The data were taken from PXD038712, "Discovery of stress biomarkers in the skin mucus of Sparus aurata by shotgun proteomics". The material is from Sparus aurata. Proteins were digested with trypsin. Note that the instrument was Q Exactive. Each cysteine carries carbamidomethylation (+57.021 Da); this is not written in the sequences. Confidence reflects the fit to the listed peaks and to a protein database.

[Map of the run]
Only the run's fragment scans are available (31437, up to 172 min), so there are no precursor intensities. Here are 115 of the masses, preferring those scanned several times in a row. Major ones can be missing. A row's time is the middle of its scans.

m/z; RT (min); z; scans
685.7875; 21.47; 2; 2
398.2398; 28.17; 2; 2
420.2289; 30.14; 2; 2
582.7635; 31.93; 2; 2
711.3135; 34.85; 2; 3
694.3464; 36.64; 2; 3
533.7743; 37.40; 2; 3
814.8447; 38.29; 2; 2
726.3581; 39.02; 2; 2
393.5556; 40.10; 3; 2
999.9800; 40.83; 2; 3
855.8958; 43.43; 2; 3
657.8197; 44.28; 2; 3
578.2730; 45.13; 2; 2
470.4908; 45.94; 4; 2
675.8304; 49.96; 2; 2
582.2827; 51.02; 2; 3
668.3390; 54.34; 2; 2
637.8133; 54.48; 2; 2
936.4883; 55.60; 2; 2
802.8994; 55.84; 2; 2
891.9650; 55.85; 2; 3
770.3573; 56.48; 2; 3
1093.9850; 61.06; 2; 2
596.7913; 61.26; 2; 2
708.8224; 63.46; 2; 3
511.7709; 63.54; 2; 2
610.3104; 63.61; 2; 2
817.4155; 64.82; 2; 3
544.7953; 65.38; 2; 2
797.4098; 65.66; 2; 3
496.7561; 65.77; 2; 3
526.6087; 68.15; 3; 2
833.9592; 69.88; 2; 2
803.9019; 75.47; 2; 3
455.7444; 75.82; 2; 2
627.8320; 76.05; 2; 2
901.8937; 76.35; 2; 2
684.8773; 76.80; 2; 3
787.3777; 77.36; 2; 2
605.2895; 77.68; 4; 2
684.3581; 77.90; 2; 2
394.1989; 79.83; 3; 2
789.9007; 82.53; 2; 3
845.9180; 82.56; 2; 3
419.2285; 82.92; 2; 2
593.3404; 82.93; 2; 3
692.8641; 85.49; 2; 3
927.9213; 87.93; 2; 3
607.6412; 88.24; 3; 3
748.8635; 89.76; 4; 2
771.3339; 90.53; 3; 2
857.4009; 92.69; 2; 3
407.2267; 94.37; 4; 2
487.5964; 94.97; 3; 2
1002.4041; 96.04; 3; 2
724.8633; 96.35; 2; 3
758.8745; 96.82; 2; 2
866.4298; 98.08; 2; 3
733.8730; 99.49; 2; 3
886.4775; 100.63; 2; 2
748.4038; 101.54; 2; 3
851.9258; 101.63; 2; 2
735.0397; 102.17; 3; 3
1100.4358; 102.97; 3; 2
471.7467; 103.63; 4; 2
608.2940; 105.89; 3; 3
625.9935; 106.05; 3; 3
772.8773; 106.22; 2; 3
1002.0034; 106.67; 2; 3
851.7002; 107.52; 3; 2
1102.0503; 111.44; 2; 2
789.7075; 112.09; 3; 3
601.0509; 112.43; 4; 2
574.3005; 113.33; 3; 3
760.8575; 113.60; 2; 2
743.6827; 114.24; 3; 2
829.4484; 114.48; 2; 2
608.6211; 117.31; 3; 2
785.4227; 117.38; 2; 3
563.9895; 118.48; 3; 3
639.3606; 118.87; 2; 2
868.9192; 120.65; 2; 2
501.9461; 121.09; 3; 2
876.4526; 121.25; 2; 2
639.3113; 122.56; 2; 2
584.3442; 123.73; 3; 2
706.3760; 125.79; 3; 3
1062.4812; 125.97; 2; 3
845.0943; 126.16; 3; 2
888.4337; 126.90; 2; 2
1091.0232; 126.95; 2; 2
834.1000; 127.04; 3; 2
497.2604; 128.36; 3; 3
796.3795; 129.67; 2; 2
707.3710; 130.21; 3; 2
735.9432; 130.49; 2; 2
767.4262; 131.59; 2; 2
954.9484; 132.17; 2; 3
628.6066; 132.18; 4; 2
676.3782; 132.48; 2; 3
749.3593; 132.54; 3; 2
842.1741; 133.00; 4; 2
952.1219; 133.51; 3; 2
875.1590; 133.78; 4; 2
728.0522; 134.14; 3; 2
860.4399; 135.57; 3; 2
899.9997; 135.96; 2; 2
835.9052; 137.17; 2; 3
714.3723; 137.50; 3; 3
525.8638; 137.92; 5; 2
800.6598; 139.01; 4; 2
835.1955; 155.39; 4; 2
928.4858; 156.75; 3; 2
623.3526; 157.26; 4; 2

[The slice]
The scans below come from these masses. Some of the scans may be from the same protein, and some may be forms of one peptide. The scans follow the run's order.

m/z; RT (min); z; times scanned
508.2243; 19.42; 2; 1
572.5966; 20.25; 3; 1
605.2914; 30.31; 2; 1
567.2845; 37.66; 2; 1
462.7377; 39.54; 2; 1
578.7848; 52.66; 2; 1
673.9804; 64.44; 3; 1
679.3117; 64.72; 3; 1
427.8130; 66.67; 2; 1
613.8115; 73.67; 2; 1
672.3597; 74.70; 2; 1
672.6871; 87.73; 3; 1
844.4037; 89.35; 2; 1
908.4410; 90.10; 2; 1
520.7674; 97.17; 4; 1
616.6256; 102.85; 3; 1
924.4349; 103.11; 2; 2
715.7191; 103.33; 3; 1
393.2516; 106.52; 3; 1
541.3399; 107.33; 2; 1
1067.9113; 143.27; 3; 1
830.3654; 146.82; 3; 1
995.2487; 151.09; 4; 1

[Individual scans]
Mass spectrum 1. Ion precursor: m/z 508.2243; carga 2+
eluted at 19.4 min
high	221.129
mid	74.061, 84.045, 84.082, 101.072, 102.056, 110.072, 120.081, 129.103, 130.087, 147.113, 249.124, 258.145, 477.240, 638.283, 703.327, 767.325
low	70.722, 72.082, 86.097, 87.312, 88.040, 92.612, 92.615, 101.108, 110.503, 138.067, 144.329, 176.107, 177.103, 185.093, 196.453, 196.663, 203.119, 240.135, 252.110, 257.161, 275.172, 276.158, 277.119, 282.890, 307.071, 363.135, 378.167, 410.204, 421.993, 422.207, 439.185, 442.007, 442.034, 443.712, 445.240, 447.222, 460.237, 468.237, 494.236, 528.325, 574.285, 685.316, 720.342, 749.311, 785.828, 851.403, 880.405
Match: TFEESM(+15.99)QK
P(correct): 0.99
Protein: Carbamoyl-phosphate synthase [ammonia], mitochondrial (CPS1, A0A671W8B0)
Assignments: 74.061 a1, 84.045 immonium E-H2O, 84.082 immonium K-NH3, 101.072 immonium Q, 101.108 immonium K, 102.056 immonium E, 120.081 immonium F, 129.103 y1-H2O, 130.087 y1-NH3, 147.113 y1, 221.129 a2, 249.124 b2, 257.161 y2-H2O, 258.145 y2-NH3, 275.172 y2, 277.119 internal-FE, 363.135 internal-SM(+15.99)Q, 378.167 b3, 422.207 y3, 445.240 y4-CH4SO, 574.285 y5-CH4SO, 638.283 y5, 703.327 y6-CH4SO, 749.311 y6-H2O, 767.325 y6

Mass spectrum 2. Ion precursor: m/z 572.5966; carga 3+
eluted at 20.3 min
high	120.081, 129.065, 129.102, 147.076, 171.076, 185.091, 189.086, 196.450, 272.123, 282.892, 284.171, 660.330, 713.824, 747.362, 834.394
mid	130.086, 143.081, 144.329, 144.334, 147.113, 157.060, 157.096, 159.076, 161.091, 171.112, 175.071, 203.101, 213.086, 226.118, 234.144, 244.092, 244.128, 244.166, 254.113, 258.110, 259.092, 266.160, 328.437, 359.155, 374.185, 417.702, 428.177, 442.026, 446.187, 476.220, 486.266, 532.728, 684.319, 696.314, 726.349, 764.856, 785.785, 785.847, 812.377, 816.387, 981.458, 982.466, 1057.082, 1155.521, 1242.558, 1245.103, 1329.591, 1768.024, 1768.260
Match: STTPSSSSFSSSSTTHK
P(correct): 0.99
Protein: Rho GTPase activating protein 23 (ARHGAP23, A0A671W241)
Assignments: 120.081 immonium F, 129.102 y1-H2O, 130.086 y1-NH3, 147.076 internal-SS-CO, 147.113 y1, 157.060 internal-SS-H2O, 157.096 internal-PS-CO, 161.091 a2, 171.076 b2-H2O, 175.071 internal-SS, 185.091 internal-PS, 189.086 b2, 203.101 internal-TT, 266.160 y2-H2O, 272.123 b3-H2O, 284.171 y2, 359.155 internal-PSSS, 374.185 y7^2+, 417.702 y8^2+, 446.187 internal-PSSSS, 476.220 y14^3+, 486.266 y4, 660.330 y6, 713.824 y14^2+, 747.362 y7, 816.387 y8-H2O, 834.394 y8, 981.458 y9, 982.466 y9 13C, 1155.521 y11, 1242.558 y12, 1329.591 y13

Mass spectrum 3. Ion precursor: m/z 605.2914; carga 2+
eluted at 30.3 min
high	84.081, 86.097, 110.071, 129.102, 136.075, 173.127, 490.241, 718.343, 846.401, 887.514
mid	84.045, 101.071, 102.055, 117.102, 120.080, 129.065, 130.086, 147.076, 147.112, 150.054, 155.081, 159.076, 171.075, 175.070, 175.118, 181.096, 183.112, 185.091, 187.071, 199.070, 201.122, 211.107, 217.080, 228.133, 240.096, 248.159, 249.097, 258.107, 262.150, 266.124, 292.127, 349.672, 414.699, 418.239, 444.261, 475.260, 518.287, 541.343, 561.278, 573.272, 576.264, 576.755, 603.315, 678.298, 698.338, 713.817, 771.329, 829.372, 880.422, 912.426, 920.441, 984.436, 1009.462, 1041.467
Match: SLYQDQGGVSR
P(correct): 0.90
Protein: Formin like 1 (FMNL1, A0A671Y8J1)
Assignments: 84.045 immonium Q-NH3, 86.097 immonium L/I, 101.071 immonium Q, 136.075 immonium Y, 173.127 a2, 175.118 y1, 183.112 b2-H2O, 201.122 b2, 262.150 y2, 414.699 y8-H2O^2+, 418.239 y4, 475.260 y5, 603.315 y6, 718.343 y7, 829.372 y8-NH3, 846.401 y8, 1009.462 y9

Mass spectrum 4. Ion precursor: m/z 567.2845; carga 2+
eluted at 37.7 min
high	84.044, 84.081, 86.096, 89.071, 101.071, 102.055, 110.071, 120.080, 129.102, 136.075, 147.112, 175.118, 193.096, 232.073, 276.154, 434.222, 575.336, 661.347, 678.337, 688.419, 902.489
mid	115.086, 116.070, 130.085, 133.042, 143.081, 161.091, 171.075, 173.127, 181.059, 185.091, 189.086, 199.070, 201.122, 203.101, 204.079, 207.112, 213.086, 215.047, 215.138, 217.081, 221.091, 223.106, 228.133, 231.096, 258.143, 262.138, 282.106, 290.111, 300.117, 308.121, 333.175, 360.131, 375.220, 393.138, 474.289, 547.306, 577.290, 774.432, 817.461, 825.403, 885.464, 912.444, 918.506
Match: ACQLNLTADK
P(correct): 0.99
Protein: Fas (tnfrsf6)-associated via death domain (fadd, A0A671UHS6)
Assignments: 84.044 immonium Q-NH3, 84.081 immonium K-NH3, 86.096 immonium L/I, 101.071 immonium Q, 129.102 y1-H2O, 130.085 y1-NH3, 133.042 immonium C(cam), 147.112 y1, 204.079 a2, 232.073 b2, 262.138 y2, 333.175 y3, 360.131 b3, 434.222 y4, 547.306 y5, 661.347 y6, 774.432 y7, 885.464 y8-NH3, 902.489 y8

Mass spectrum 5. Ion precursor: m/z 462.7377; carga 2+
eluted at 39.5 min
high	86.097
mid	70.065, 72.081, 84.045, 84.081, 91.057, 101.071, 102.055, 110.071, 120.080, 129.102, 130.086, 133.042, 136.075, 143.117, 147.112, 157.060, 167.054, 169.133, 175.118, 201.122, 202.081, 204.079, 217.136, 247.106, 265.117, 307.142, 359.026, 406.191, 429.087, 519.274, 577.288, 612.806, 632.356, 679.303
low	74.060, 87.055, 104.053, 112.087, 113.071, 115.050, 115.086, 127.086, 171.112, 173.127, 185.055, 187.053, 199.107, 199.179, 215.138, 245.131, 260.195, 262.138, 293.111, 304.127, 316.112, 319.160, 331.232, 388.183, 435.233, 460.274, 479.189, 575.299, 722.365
Match: EYLISGDK
P(correct): 0.99
Protein: Programmed cell death protein 4 (pdcd4a, A0A671X7B3)
Assignments: 84.045 immonium E-H2O, 84.081 immonium K-NH3, 86.097 immonium L/I, 102.055 a1, 129.102 y1-H2O, 130.086 y1-NH3, 136.075 immonium Y, 147.112 y1, 262.138 y2, 265.117 a2, 293.111 b2, 319.160 y3, 388.183 b3-H2O, 406.191 b3, 519.274 b4, 632.356 y6
Probably co-isolated: SNFDEALK (2+), giving 202.081 b2, 260.195 y2, 331.232 y3, 460.274 y4, 575.299 y5, 722.365 y6

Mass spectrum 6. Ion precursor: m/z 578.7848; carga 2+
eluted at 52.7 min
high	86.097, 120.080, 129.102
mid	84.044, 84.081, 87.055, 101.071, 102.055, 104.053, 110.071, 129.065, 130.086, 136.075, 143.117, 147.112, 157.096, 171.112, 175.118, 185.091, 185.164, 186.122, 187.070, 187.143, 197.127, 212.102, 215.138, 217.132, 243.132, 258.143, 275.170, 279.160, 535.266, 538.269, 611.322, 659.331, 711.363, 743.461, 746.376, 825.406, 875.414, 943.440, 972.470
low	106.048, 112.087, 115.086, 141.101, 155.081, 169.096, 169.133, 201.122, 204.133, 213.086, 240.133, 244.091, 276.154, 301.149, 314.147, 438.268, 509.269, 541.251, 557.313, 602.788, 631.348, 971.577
Match: SPFNTTSFQK
P(correct): 0.99
Protein: Elongator complex protein 4 (ELP4, A0A671VTU1)
Assignments: 84.044 immonium Q-NH3, 84.081 immonium K-NH3, 87.055 immonium N, 101.071 immonium Q, 120.080 immonium F, 129.102 y1-H2O, 130.086 y1-NH3, 147.112 y1, 157.096 a2, 185.091 b2, 258.143 y2-NH3, 275.170 y2, 314.147 b3-H2O, 509.269 y4, 535.266 y9^2+, 711.363 y6, 825.406 y7, 972.470 y8

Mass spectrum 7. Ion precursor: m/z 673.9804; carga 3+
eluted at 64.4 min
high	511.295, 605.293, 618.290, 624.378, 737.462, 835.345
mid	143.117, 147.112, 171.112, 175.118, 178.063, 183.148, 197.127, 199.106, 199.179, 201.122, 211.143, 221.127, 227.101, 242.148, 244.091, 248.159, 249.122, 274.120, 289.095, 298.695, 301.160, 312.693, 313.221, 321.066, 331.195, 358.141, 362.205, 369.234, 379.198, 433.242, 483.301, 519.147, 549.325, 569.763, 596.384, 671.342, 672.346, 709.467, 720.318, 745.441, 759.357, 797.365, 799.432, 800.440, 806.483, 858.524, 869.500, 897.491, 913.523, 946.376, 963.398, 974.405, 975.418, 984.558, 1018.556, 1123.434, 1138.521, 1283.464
Match: SGRPIILCCQDDPEMTK
P(correct): 0.99
Protein: glutamine--fructose-6-phosphate transaminase (isomerizing) (GFPT2, A0A671WFI5)
Assignments: 147.112 y1, 183.148 internal-PI-CO, 199.106 internal-PE-CO, 211.143 internal-PI, 227.101 internal-PE, 244.091 internal-QD, 248.159 y2, 274.120 internal-LC, 289.095 internal-CQ, 301.160 b3, 312.693 b6^2+, 321.066 internal-CC, 358.141 internal-PEM, 369.234 b7^2+, 379.198 y3, 483.301 a5, 511.295 b5, 519.147 internal-CQDD, 596.384 a6, 605.293 y5, 624.378 b6, 709.467 a7, 720.318 y6, 737.462 b7, 835.345 y7, 869.500 a8, 897.491 b8, 946.376 y8-NH3, 963.398 y8, 1123.434 y9, 1283.464 y10

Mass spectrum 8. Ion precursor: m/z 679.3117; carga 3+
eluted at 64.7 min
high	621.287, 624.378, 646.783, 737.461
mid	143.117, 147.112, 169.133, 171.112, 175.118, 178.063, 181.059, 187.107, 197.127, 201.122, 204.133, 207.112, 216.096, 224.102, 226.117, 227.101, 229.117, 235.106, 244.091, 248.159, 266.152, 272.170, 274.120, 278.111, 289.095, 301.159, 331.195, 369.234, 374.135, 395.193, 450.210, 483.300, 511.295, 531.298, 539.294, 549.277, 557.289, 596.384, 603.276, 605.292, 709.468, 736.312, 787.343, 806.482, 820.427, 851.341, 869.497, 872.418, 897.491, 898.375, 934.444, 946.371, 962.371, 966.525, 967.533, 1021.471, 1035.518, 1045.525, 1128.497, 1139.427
Relative to scan 7, this peptide measures about 15.99 Da heavier. The peaks in common include that scan's b3, b5, b6, b7, b7^2+, b8, y1 and y2. Moved by the same mass: that scan's y3 to 395.193, y5 to 621.287, y6 to 736.312, y7 to 851.341, y9 to 1139.427.
Match: SGRPIILCCQDDPEM(+15.99)TK
P(correct): 0.99
Protein: glutamine--fructose-6-phosphate transaminase (isomerizing) (GFPT2, A0A671WFI5)
Assignments: 147.112 y1, 248.159 y2, 301.159 b3, 331.195 y3-CH4SO, 369.234 b7^2+, 374.135 internal-PEM(+15.99), 395.193 y3, 483.300 a5, 511.295 b5, 557.289 y5-CH4SO, 596.384 a6, 603.276 y5-H2O, 621.287 y5, 624.378 b6, 709.468 a7, 736.312 y6, 737.461 b7, 787.343 y7-CH4SO, 851.341 y7, 869.497 a8, 897.491 b8, 962.371 y8-NH3, 1139.427 y9

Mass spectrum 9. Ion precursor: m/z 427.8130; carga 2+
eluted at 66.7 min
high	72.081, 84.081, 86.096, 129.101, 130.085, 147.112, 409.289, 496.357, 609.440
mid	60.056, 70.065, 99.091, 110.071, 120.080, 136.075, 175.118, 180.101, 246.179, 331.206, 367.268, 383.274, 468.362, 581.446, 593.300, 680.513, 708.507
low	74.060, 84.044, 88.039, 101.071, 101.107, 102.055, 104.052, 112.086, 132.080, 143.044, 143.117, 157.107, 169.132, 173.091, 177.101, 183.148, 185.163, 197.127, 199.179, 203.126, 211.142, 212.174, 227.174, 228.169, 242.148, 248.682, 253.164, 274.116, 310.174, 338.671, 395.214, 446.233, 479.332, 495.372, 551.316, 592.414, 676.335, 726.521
Match: IIRLLVK
P(correct): 0.85
Other possibilities: something else, probability 0.15
Protein: Carbamoyl-phosphate synthase [ammonia], mitochondrial (CPS1, A0A671W8B0)
Assignments: 72.081 immonium V, 84.081 immonium K-NH3, 86.096 immonium L/I, 101.107 immonium K, 112.086 immonium R-NH3, 129.101 y1-H2O, 130.085 y1-NH3, 147.112 y1, 199.179 a2, 227.174 b2, 228.169 y2-H2O, 246.179 y2, 248.682 b4^2+, 383.274 b3, 468.362 a4, 479.332 b4-NH3, 496.357 b4, 581.446 a5, 592.414 b5-NH3, 609.440 b5, 680.513 a6, 708.507 b6

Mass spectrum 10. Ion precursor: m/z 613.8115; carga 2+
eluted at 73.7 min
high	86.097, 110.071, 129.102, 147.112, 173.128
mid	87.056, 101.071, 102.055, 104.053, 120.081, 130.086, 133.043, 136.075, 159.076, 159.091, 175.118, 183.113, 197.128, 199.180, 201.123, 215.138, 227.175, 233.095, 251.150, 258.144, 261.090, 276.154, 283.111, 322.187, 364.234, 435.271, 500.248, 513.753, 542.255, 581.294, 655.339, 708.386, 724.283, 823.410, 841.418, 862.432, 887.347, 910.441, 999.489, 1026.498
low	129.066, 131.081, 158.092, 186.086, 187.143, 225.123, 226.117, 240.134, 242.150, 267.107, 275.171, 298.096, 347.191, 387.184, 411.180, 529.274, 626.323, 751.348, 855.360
Match: SLGQWLHEEK
P(correct): 0.99
Protein: Carbamoyl-phosphate synthase [ammonia], mitochondrial (CPS1, A0A671W8B0)
Assignments: 86.097 immonium L/I, 101.071 immonium Q, 102.055 immonium E, 110.071 immonium H, 129.102 y1-H2O, 130.086 y1-NH3, 147.112 y1, 158.092 internal-GQ-CO, 159.091 immonium W, 173.128 a2, 183.113 b2-H2O, 186.086 internal-GQ, 201.123 b2, 240.134 b3-H2O, 251.150 internal-LH, 258.144 b3, 267.107 internal-HE, 276.154 y2, 387.184 y3-H2O, 513.753 y8^2+, 542.255 y4, 655.339 y5, 823.410 y6-H2O, 841.418 y6, 1026.498 y8

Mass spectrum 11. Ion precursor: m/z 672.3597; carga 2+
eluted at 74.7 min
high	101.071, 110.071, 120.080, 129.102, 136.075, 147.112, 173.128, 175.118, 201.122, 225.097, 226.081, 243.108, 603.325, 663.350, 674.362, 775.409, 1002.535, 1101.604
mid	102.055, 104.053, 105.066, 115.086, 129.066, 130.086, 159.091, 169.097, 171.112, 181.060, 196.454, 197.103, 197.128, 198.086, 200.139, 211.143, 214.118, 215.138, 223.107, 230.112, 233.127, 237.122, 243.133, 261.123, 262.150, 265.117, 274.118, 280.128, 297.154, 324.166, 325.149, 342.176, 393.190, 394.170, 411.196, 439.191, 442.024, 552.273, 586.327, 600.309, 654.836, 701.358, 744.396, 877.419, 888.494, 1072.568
Match: QNVNLTAPIMSR
P(correct): 0.99
Protein: DNA replication licensing factor MCM6 (MCM6, A0A671TUN1)
Assignments: 101.071 a1, 104.053 immonium M, 169.097 internal-AP, 175.118 y1, 197.128 internal-LT-H2O, 211.143 internal-PI, 214.118 internal-NV, 215.138 internal-LT, 225.097 b2-H2O, 226.081 b2-NH3, 243.108 b2, 262.150 y2, 324.166 b3-H2O, 325.149 b3-NH3, 342.176 b3, 393.190 y3, 439.191 b4-NH3, 552.273 b5-NH3, 603.325 y5, 663.350 parent-H2O^2+, 674.362 y6, 775.409 y7, 888.494 y8, 1002.535 y9, 1101.604 y10

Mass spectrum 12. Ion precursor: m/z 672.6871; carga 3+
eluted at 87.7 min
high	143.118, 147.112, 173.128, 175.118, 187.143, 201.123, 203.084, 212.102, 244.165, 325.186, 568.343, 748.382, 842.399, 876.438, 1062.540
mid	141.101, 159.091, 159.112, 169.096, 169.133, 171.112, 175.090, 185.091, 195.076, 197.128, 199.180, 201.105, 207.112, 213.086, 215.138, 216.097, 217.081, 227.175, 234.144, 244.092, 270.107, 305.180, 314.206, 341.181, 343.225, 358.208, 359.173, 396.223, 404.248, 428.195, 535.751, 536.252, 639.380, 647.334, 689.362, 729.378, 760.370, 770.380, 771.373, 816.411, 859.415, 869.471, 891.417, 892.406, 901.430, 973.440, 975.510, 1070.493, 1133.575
Match: TVLMNPNIASVQTNEVGTK
P(correct): 0.99
Protein: Carbamoyl-phosphate synthase [ammonia], mitochondrial (CPS1, A0A671W8B0)
Assignments: 147.112 y1, 173.128 a2, 201.123 b2, 305.180 y3, 314.206 b3, 325.186 internal-PNI, 359.173 internal-LMN, 396.223 internal-PNIA, 404.248 y4, 647.334 y6, 729.378 y14^2+, 748.382 y7, 770.380 b7, 859.415 y8-NH3, 876.438 y8, 975.510 y9, 1062.540 y10, 1133.575 y11

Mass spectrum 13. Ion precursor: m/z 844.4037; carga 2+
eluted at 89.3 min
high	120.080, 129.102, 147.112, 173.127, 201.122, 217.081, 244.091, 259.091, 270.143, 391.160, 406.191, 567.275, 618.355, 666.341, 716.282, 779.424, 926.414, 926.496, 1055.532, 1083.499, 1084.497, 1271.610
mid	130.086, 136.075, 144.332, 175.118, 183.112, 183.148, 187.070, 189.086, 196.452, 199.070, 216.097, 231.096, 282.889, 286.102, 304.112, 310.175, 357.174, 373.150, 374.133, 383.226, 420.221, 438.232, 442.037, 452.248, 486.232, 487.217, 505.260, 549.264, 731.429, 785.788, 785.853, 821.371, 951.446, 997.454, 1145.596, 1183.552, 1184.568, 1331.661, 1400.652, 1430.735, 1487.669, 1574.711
Match: ISSESEEFIVEQYK
P(correct): 0.99
Protein: DNA replication licensing factor MCM6 (MCM6, A0A671TUN1)
Assignments: 120.080 immonium F, 129.102 y1-H2O, 130.086 y1-NH3, 136.075 immonium Y, 147.112 y1, 173.127 a2, 183.112 b2-H2O, 201.122 b2, 270.143 b3-H2O, 286.102 internal-SSE-H2O, 304.112 internal-SSE, 310.175 y2, 357.174 internal-VEQ, 420.221 y3-H2O, 438.232 y3, 549.264 y4-H2O, 567.275 y4, 666.341 y5, 779.424 y6, 926.496 y7, 1055.532 y8, 1184.568 y9, 1271.610 y10, 1400.652 y11, 1487.669 y12, 1574.711 y13

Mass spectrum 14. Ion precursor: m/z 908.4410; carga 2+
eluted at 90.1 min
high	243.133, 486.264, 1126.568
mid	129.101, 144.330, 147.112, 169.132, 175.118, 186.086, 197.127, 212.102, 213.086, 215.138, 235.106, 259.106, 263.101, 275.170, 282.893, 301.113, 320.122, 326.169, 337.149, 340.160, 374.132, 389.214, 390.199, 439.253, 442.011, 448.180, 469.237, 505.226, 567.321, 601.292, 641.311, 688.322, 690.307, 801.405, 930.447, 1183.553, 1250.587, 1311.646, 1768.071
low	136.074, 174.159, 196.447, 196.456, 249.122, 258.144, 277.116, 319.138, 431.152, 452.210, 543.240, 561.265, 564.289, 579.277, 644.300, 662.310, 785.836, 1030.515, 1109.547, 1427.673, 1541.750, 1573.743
Match: IEFDGQPVEISDPNQK
P(correct): 0.99
Protein: Carbamoyl-phosphate synthase [ammonia], mitochondrial (CPS1, A0A671W8B0)
Assignments: 129.101 y1-H2O, 147.112 y1, 169.132 internal-PV-CO, 186.086 internal-GQ, 197.127 internal-PV, 212.102 internal-PN, 213.086 internal-DP, 215.138 a2, 235.106 internal-FD-CO, 243.133 b2, 249.122 internal-EF-CO, 258.144 y2-NH3, 259.106 internal-EF-H2O, 263.101 internal-FD, 275.170 y2, 277.116 internal-EF, 301.113 internal-DGQ, 320.122 internal-FDG, 326.169 internal-PVE, 340.160 internal-PNQ, 389.214 y3, 390.199 b3, 439.253 internal-PVEI, 448.180 internal-FDGQ, 469.237 y4-NH3, 486.264 y4, 505.226 b4, 601.292 y5, 641.311 internal-PVEISD, 662.310 a6, 688.322 y6, 690.307 b6, 801.405 y7, 930.447 y8, 1109.547 y10-NH3, 1126.568 y10, 1311.646 y12, 1427.673 b13, 1573.743 y14

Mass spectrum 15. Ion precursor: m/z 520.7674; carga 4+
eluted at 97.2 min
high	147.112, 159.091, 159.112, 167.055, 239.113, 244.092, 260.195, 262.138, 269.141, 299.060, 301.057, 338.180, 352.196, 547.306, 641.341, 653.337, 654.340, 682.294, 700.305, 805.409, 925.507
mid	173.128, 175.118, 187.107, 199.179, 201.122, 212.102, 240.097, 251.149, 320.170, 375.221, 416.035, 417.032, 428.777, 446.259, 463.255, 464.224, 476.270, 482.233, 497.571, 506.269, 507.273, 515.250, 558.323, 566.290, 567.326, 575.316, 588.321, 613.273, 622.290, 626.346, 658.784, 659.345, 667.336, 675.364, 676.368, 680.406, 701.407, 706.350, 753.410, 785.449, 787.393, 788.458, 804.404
Match: SLHSGMSVDQIHQLTAIDK
P(correct): 0.99
Protein: Carbamoyl-phosphate synthase [ammonia], mitochondrial (CPS1, A0A671W8B0)
Assignments: 147.112 y1, 173.128 a2, 201.122 b2, 262.138 y2, 320.170 b3-H2O, 338.180 b3, 375.221 y3, 446.259 y4, 463.255 y8^2+, 464.224 b5-H2O, 482.233 b5, 547.306 y5, 575.316 y10-NH3^2+, 613.273 b6, 641.341 y11^2+, 682.294 b7-H2O, 700.305 b7, 925.507 y8
Probably co-isolated: THLPGFVEQASELK (3+), giving 239.113 b2, 260.195 y2, 352.196 b3, 476.270 y4, 506.269 b5, 653.337 b6, 675.364 y6, 804.404 y7

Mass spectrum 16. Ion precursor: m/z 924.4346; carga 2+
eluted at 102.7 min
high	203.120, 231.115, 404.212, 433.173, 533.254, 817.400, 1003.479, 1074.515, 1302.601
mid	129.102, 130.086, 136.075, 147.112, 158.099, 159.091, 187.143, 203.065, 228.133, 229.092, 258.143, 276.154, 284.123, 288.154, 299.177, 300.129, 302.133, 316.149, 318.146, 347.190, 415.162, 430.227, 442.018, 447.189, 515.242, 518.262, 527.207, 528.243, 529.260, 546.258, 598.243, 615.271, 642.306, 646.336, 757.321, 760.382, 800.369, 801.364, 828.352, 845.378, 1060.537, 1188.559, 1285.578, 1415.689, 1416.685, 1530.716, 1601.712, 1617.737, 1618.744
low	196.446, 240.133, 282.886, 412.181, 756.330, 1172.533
Match: MVSDINNAWGNLEGAEK
P(correct): 0.99
Protein: Actinin, alpha 1 (ACTN1, A0A671YEA6)
Assignments: 129.102 y1-H2O, 130.086 y1-NH3, 147.112 y1, 159.091 immonium W, 203.065 internal-SD, 203.120 a2, 228.133 internal-IN, 229.092 internal-NN, 231.115 b2, 258.143 y2-H2O, 276.154 y2, 284.123 internal-VSD-H2O, 300.129 internal-NNA, 302.133 internal-VSD, 316.149 internal-SDI, 318.146 b3, 347.190 y3, 404.212 y4, 415.162 b4-H2O, 433.173 b4, 515.242 y5-H2O, 518.262 a5, 528.243 b5-H2O, 533.254 y5, 546.258 b5, 646.336 y6, 756.330 b7-H2O, 757.321 b7-NH3, 760.382 y7, 800.369 y8-NH3, 817.400 y8, 828.352 b8-NH3, 845.378 b8, 1003.479 y9, 1074.515 y10, 1188.559 y11, 1285.578 y12-NH3, 1302.601 y12, 1415.689 y13, 1416.685 y13 13C, 1530.716 y14, 1617.737 y15, 1618.744 y15 13C

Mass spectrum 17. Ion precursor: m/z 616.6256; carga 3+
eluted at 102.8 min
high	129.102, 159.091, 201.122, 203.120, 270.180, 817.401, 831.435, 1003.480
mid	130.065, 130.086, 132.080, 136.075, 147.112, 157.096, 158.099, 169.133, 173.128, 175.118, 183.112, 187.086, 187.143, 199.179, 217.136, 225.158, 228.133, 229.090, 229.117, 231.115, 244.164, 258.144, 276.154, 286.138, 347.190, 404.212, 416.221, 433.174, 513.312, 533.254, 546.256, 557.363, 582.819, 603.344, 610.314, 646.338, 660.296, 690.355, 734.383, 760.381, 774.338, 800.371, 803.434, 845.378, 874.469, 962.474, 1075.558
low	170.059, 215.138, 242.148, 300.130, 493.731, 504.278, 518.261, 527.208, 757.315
Same neutral mass as scan 16, at another charge and at about the same time. Recurring here: that scan's y2, y3, y4, y5, y6, y7, y8 and y9.
Match: MVSDINNAWGNLEGAEK
P(correct): 0.99
Protein: Actinin, alpha 1 (ACTN1, A0A671YEA6)
Assignments: 129.102 y1-H2O, 130.086 y1-NH3, 147.112 y1, 159.091 immonium W, 201.122 internal-DI-CO, 203.120 a2, 228.133 internal-IN, 229.090 internal-NN, 229.117 internal-DI, 231.115 b2, 258.144 y2-H2O, 276.154 y2, 300.130 internal-NNA, 347.190 y3, 404.212 y4, 433.174 b4, 493.731 y9-NH3^2+, 518.261 a5, 533.254 y5, 546.256 b5, 646.338 y6, 660.296 b6, 757.315 b7-NH3, 760.381 y7, 774.338 b7, 800.371 y8-NH3, 817.401 y8, 845.378 b8, 1003.480 y9
Probably co-isolated: GVLMPMVETVR (2+), giving 157.096 b2, 175.118 y1, 270.180 b3, 504.278 y4, 603.344 y5, 734.383 y6, 831.435 y7, 962.474 y8, 1075.558 y9

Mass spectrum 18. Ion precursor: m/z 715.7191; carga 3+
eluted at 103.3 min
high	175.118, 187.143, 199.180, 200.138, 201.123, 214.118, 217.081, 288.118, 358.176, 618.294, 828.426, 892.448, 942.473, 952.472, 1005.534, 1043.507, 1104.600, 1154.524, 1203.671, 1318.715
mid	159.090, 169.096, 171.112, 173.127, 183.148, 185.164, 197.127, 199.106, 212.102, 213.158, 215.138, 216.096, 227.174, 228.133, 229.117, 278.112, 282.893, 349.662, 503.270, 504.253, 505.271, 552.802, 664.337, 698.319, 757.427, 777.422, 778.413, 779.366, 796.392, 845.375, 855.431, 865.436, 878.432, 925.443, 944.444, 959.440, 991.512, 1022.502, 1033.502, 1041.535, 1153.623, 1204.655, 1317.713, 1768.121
Match: LINEGHIDLVVNLPNNNTR
P(correct): 0.99
Protein: Carbamoyl-phosphate synthase [ammonia], mitochondrial (CPS1, A0A671W8B0)
Assignments: 175.118 y1, 185.164 internal-LV-CO, 199.180 a2, 200.138 internal-IN-CO, 201.123 internal-ID-CO, 212.102 internal-PN, 213.158 internal-LV, 214.118 internal-VN, 216.096 internal-NT, 227.174 b2, 228.133 internal-IN, 229.117 internal-ID, 349.662 y6-NH3^2+, 358.176 y6^2+, 503.270 b9^2+, 504.253 y4, 552.802 b10^2+, 618.294 y5, 664.337 b6, 698.319 y6-NH3, 777.422 b7, 828.426 y7, 892.448 b8, 925.443 y8-NH3, 942.473 y8, 1005.534 b9, 1041.535 y9, 1104.600 b10, 1203.671 b11, 1317.713 b12, 1318.715 b12 13C

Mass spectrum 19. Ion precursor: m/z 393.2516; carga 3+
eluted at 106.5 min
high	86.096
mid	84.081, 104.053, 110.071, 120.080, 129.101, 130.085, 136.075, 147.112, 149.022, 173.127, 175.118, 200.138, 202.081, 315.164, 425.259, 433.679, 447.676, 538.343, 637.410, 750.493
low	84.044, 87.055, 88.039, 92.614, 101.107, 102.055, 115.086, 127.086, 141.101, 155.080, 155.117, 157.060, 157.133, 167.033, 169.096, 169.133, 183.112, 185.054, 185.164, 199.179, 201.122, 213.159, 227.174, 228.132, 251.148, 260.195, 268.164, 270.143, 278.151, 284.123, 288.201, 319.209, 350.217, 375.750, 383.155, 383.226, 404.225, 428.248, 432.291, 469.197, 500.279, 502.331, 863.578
Match: ISNLLVLHLR
P(correct): 0.99
Protein: DNA replication licensing factor MCM6 (MCM6, A0A671TUN1)
Assignments: 86.096 immonium L/I, 87.055 immonium N, 110.071 immonium H, 173.127 a2, 175.118 y1, 183.112 b2-H2O, 185.164 internal-LV-CO, 199.179 internal-LL-CO, 200.138 internal-NL-CO, 201.122 b2, 202.081 internal-SN, 213.159 internal-LV, 227.174 internal-LL, 228.132 internal-NL, 251.148 internal-LH, 288.201 y2, 315.164 b3, 319.209 y5^2+, 350.217 internal-VLH, 375.750 y6^2+, 425.259 y3, 428.248 b4, 432.291 y7^2+, 538.343 y4, 637.410 y5, 750.493 y6, 863.578 y7

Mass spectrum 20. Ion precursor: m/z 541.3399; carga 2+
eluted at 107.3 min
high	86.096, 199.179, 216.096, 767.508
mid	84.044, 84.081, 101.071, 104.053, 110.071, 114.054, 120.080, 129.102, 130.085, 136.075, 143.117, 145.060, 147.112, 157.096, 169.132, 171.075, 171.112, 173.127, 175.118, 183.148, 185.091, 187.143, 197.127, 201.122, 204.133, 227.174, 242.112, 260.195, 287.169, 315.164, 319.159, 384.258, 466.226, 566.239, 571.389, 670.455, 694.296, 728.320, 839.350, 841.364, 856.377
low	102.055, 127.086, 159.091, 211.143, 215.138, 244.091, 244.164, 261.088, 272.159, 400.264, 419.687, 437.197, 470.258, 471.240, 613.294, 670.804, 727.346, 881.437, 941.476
Match: SGAVPVGLLLR
P(correct): 0.99
Protein: Carbamoyl-phosphate synthase [ammonia], mitochondrial (CPS1, A0A671W8B0)
Assignments: 86.096 immonium L/I, 129.102 internal-VG-CO, 143.117 internal-AV-CO, 145.060 b2, 157.096 internal-VG, 169.132 internal-VP-CO, 171.112 internal-AV, 175.118 y1, 197.127 internal-VP, 199.179 internal-LL-CO, 216.096 b3, 227.174 internal-LL, 287.169 a4, 315.164 b4, 384.258 y7^2+, 571.389 y5, 670.455 y6, 767.508 y7

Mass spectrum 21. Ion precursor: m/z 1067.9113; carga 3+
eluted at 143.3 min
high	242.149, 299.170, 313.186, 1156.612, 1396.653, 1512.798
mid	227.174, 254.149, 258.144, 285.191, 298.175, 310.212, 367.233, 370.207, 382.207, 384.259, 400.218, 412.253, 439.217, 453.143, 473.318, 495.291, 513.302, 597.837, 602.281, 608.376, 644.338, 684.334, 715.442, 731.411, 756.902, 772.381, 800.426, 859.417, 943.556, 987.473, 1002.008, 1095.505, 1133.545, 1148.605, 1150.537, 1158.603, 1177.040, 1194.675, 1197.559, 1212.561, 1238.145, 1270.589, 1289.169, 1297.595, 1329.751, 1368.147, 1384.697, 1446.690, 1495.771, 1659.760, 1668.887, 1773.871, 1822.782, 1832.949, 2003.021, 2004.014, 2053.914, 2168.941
Match: GQILTLTYPIVGNYGVPNTQELDEIGLRK
P(correct): 0.90
Protein: Carbamoyl-phosphate synthase [ammonia], mitochondrial (CPS1, A0A671W8B0)
Assignments: 254.149 internal-GVP, 285.191 y5-NH3^2+, 299.170 b3, 310.212 internal-PIV, 367.233 internal-PIVG, 384.259 a4, 412.253 b4, 473.318 y4, 495.291 b5-H2O, 513.302 b5, 608.376 b6-H2O, 644.338 internal-PIVGNY, 715.442 y6, 756.902 y13^2+, 943.556 y8, 1002.008 y18^2+, 1156.612 y21^2+, 1238.145 y22^2+, 1495.771 y13-NH3, 1512.798 y13, 1668.887 y15, 2003.021 y18, 2004.014 y18 13C

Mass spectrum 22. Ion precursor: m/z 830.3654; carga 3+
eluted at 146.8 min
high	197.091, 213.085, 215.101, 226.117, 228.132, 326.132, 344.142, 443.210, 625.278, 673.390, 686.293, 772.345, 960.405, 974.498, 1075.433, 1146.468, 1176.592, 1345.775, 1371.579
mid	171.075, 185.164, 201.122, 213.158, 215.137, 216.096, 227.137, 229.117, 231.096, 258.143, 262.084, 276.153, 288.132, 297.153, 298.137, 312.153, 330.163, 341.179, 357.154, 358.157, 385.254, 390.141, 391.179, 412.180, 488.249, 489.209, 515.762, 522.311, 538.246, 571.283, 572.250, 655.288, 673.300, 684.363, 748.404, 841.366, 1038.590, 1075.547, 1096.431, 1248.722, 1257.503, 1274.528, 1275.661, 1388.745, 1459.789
Match: (+42.01)-ATEVETWSTAPQADGMFSFDEK
P(correct): 0.99
Protein: Programmed cell death protein 4 (pdcd4a, A0A671X7B3)
Assignments: 197.091 b2-H2O, 201.122 internal-EV-CO, 213.085 internal-TE-H2O, 215.101 b2, 226.117 internal-PQ, 229.117 internal-EV, 231.096 internal-TE, 258.143 y2-H2O, 276.153 y2, 288.132 internal-TW, 297.153 internal-APQ, 312.153 internal-TEV-H2O, 326.132 b3-H2O, 330.163 internal-TEV, 344.142 b3, 358.157 internal-EVE, 391.179 y3, 412.180 internal-PQAD, 443.210 b4, 538.246 y4, 572.250 b5, 625.278 y5, 655.288 b6-H2O, 673.300 b6, 686.293 y12^2+, 772.345 y6, 841.366 b7-H2O, 960.405 y8, 1075.433 y9, 1146.468 y10, 1257.503 y11-NH3, 1274.528 y11, 1371.579 y12
Probably co-isolated: TCQVIESLVALVTTPEPEHPLR (3+), giving 262.084 b2, 385.254 y3, 390.141 b3, 489.209 b4, 522.311 y4, 748.404 y6, 974.498 y8, 1075.547 y9, 1176.592 y10, 1275.661 y11, 1388.745 y12, 1459.789 y13

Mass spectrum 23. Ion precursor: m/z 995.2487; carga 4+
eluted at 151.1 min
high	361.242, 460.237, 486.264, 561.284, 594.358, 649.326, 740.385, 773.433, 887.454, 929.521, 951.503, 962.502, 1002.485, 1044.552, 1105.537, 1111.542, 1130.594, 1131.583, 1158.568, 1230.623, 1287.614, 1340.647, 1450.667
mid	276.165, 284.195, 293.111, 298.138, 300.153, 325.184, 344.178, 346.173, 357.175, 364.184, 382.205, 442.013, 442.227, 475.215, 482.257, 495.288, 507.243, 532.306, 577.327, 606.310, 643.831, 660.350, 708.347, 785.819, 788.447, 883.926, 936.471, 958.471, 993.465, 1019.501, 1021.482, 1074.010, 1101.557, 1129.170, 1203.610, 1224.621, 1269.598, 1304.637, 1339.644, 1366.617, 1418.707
Match: VYTELPEINLDVPHAHSIMETFVDLCYQEAVITK isolated at M+3
P(correct): 0.90
Protein: Programmed cell death protein 4 (pdcd4a, A0A671X7B3)
Assignments: 346.173 b3-H2O, 361.242 y3, 364.184 b3, 475.215 b4-H2O, 606.310 b5, 788.447 y7, 951.503 y8, 958.471 b17^2+, 1021.482 y17-H2O^2+, 1074.010 y18^2+, 1111.542 y9, 1224.621 y10, 1339.644 y11, 1340.647 y11 13C

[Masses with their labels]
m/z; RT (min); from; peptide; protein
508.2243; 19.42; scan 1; TFEESM(+15.99)QK; CPS1
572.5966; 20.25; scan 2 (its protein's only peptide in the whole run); STTPSSSSFSSSSTTHK; ARHGAP23 (rests on one peptide)
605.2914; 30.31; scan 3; SLYQDQGGVSR; FMNL1
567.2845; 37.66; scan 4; ACQLNLTADK; fadd
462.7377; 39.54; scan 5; EYLISGDK; pdcd4a
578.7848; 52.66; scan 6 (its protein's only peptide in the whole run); SPFNTTSFQK; ELP4 (rests on one peptide)
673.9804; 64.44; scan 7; SGRPIILCCQDDPEMTK; GFPT2
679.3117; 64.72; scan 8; SGRPIILCCQDDPEM(+15.99)TK; GFPT2
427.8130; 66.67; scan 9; IIRLLVK; CPS1
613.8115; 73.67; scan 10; SLGQWLHEEK; CPS1
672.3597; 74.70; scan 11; QNVNLTAPIMSR; MCM6
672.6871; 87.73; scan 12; TVLMNPNIASVQTNEVGTK; CPS1
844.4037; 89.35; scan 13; ISSESEEFIVEQYK; MCM6
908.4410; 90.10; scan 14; IEFDGQPVEISDPNQK; CPS1
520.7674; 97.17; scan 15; SLHSGMSVDQIHQLTAIDK; CPS1
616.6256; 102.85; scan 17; MVSDINNAWGNLEGAEK; ACTN1
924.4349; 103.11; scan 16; MVSDINNAWGNLEGAEK; ACTN1
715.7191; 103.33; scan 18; LINEGHIDLVVNLPNNNTR; CPS1
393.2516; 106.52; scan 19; ISNLLVLHLR; MCM6
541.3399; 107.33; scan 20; SGAVPVGLLLR; CPS1
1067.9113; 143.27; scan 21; GQILTLTYPIVGNYGVPNTQELDEIGLRK; CPS1
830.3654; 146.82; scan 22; (+42.01)-ATEVETWSTAPQADGMFSFDEK; pdcd4a
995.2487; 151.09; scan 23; VYTELPEINLDVPHAHSIMETFVDLCYQEAVITK isolated at M+3; pdcd4a

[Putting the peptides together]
- Scans 1, 9, 10, 12, 14, 15, 18, 20 and 21: 9 peptides of Carbamoyl-phosphate synthase [ammonia], mitochondrial (CPS1, A0A671W8B0). These scans cover residues 91-119, 148-157, 183-198, 231-237, 460-478, 837-844, 890-908, 929-939 and 1459-1477 of its 1538 residues.
- Scans 5, 22 and 23: 3 peptides of Programmed cell death protein 4 (pdcd4a, A0A671X7B3). These scans cover residues 2-23, 339-346 and 410-443 of its 468 residues.
- Scans 11, 13 and 19: 3 peptides of DNA replication licensing factor MCM6 (MCM6, A0A671TUN1). These scans cover residues 520-531, 588-601 and 728-737 of its 874 residues.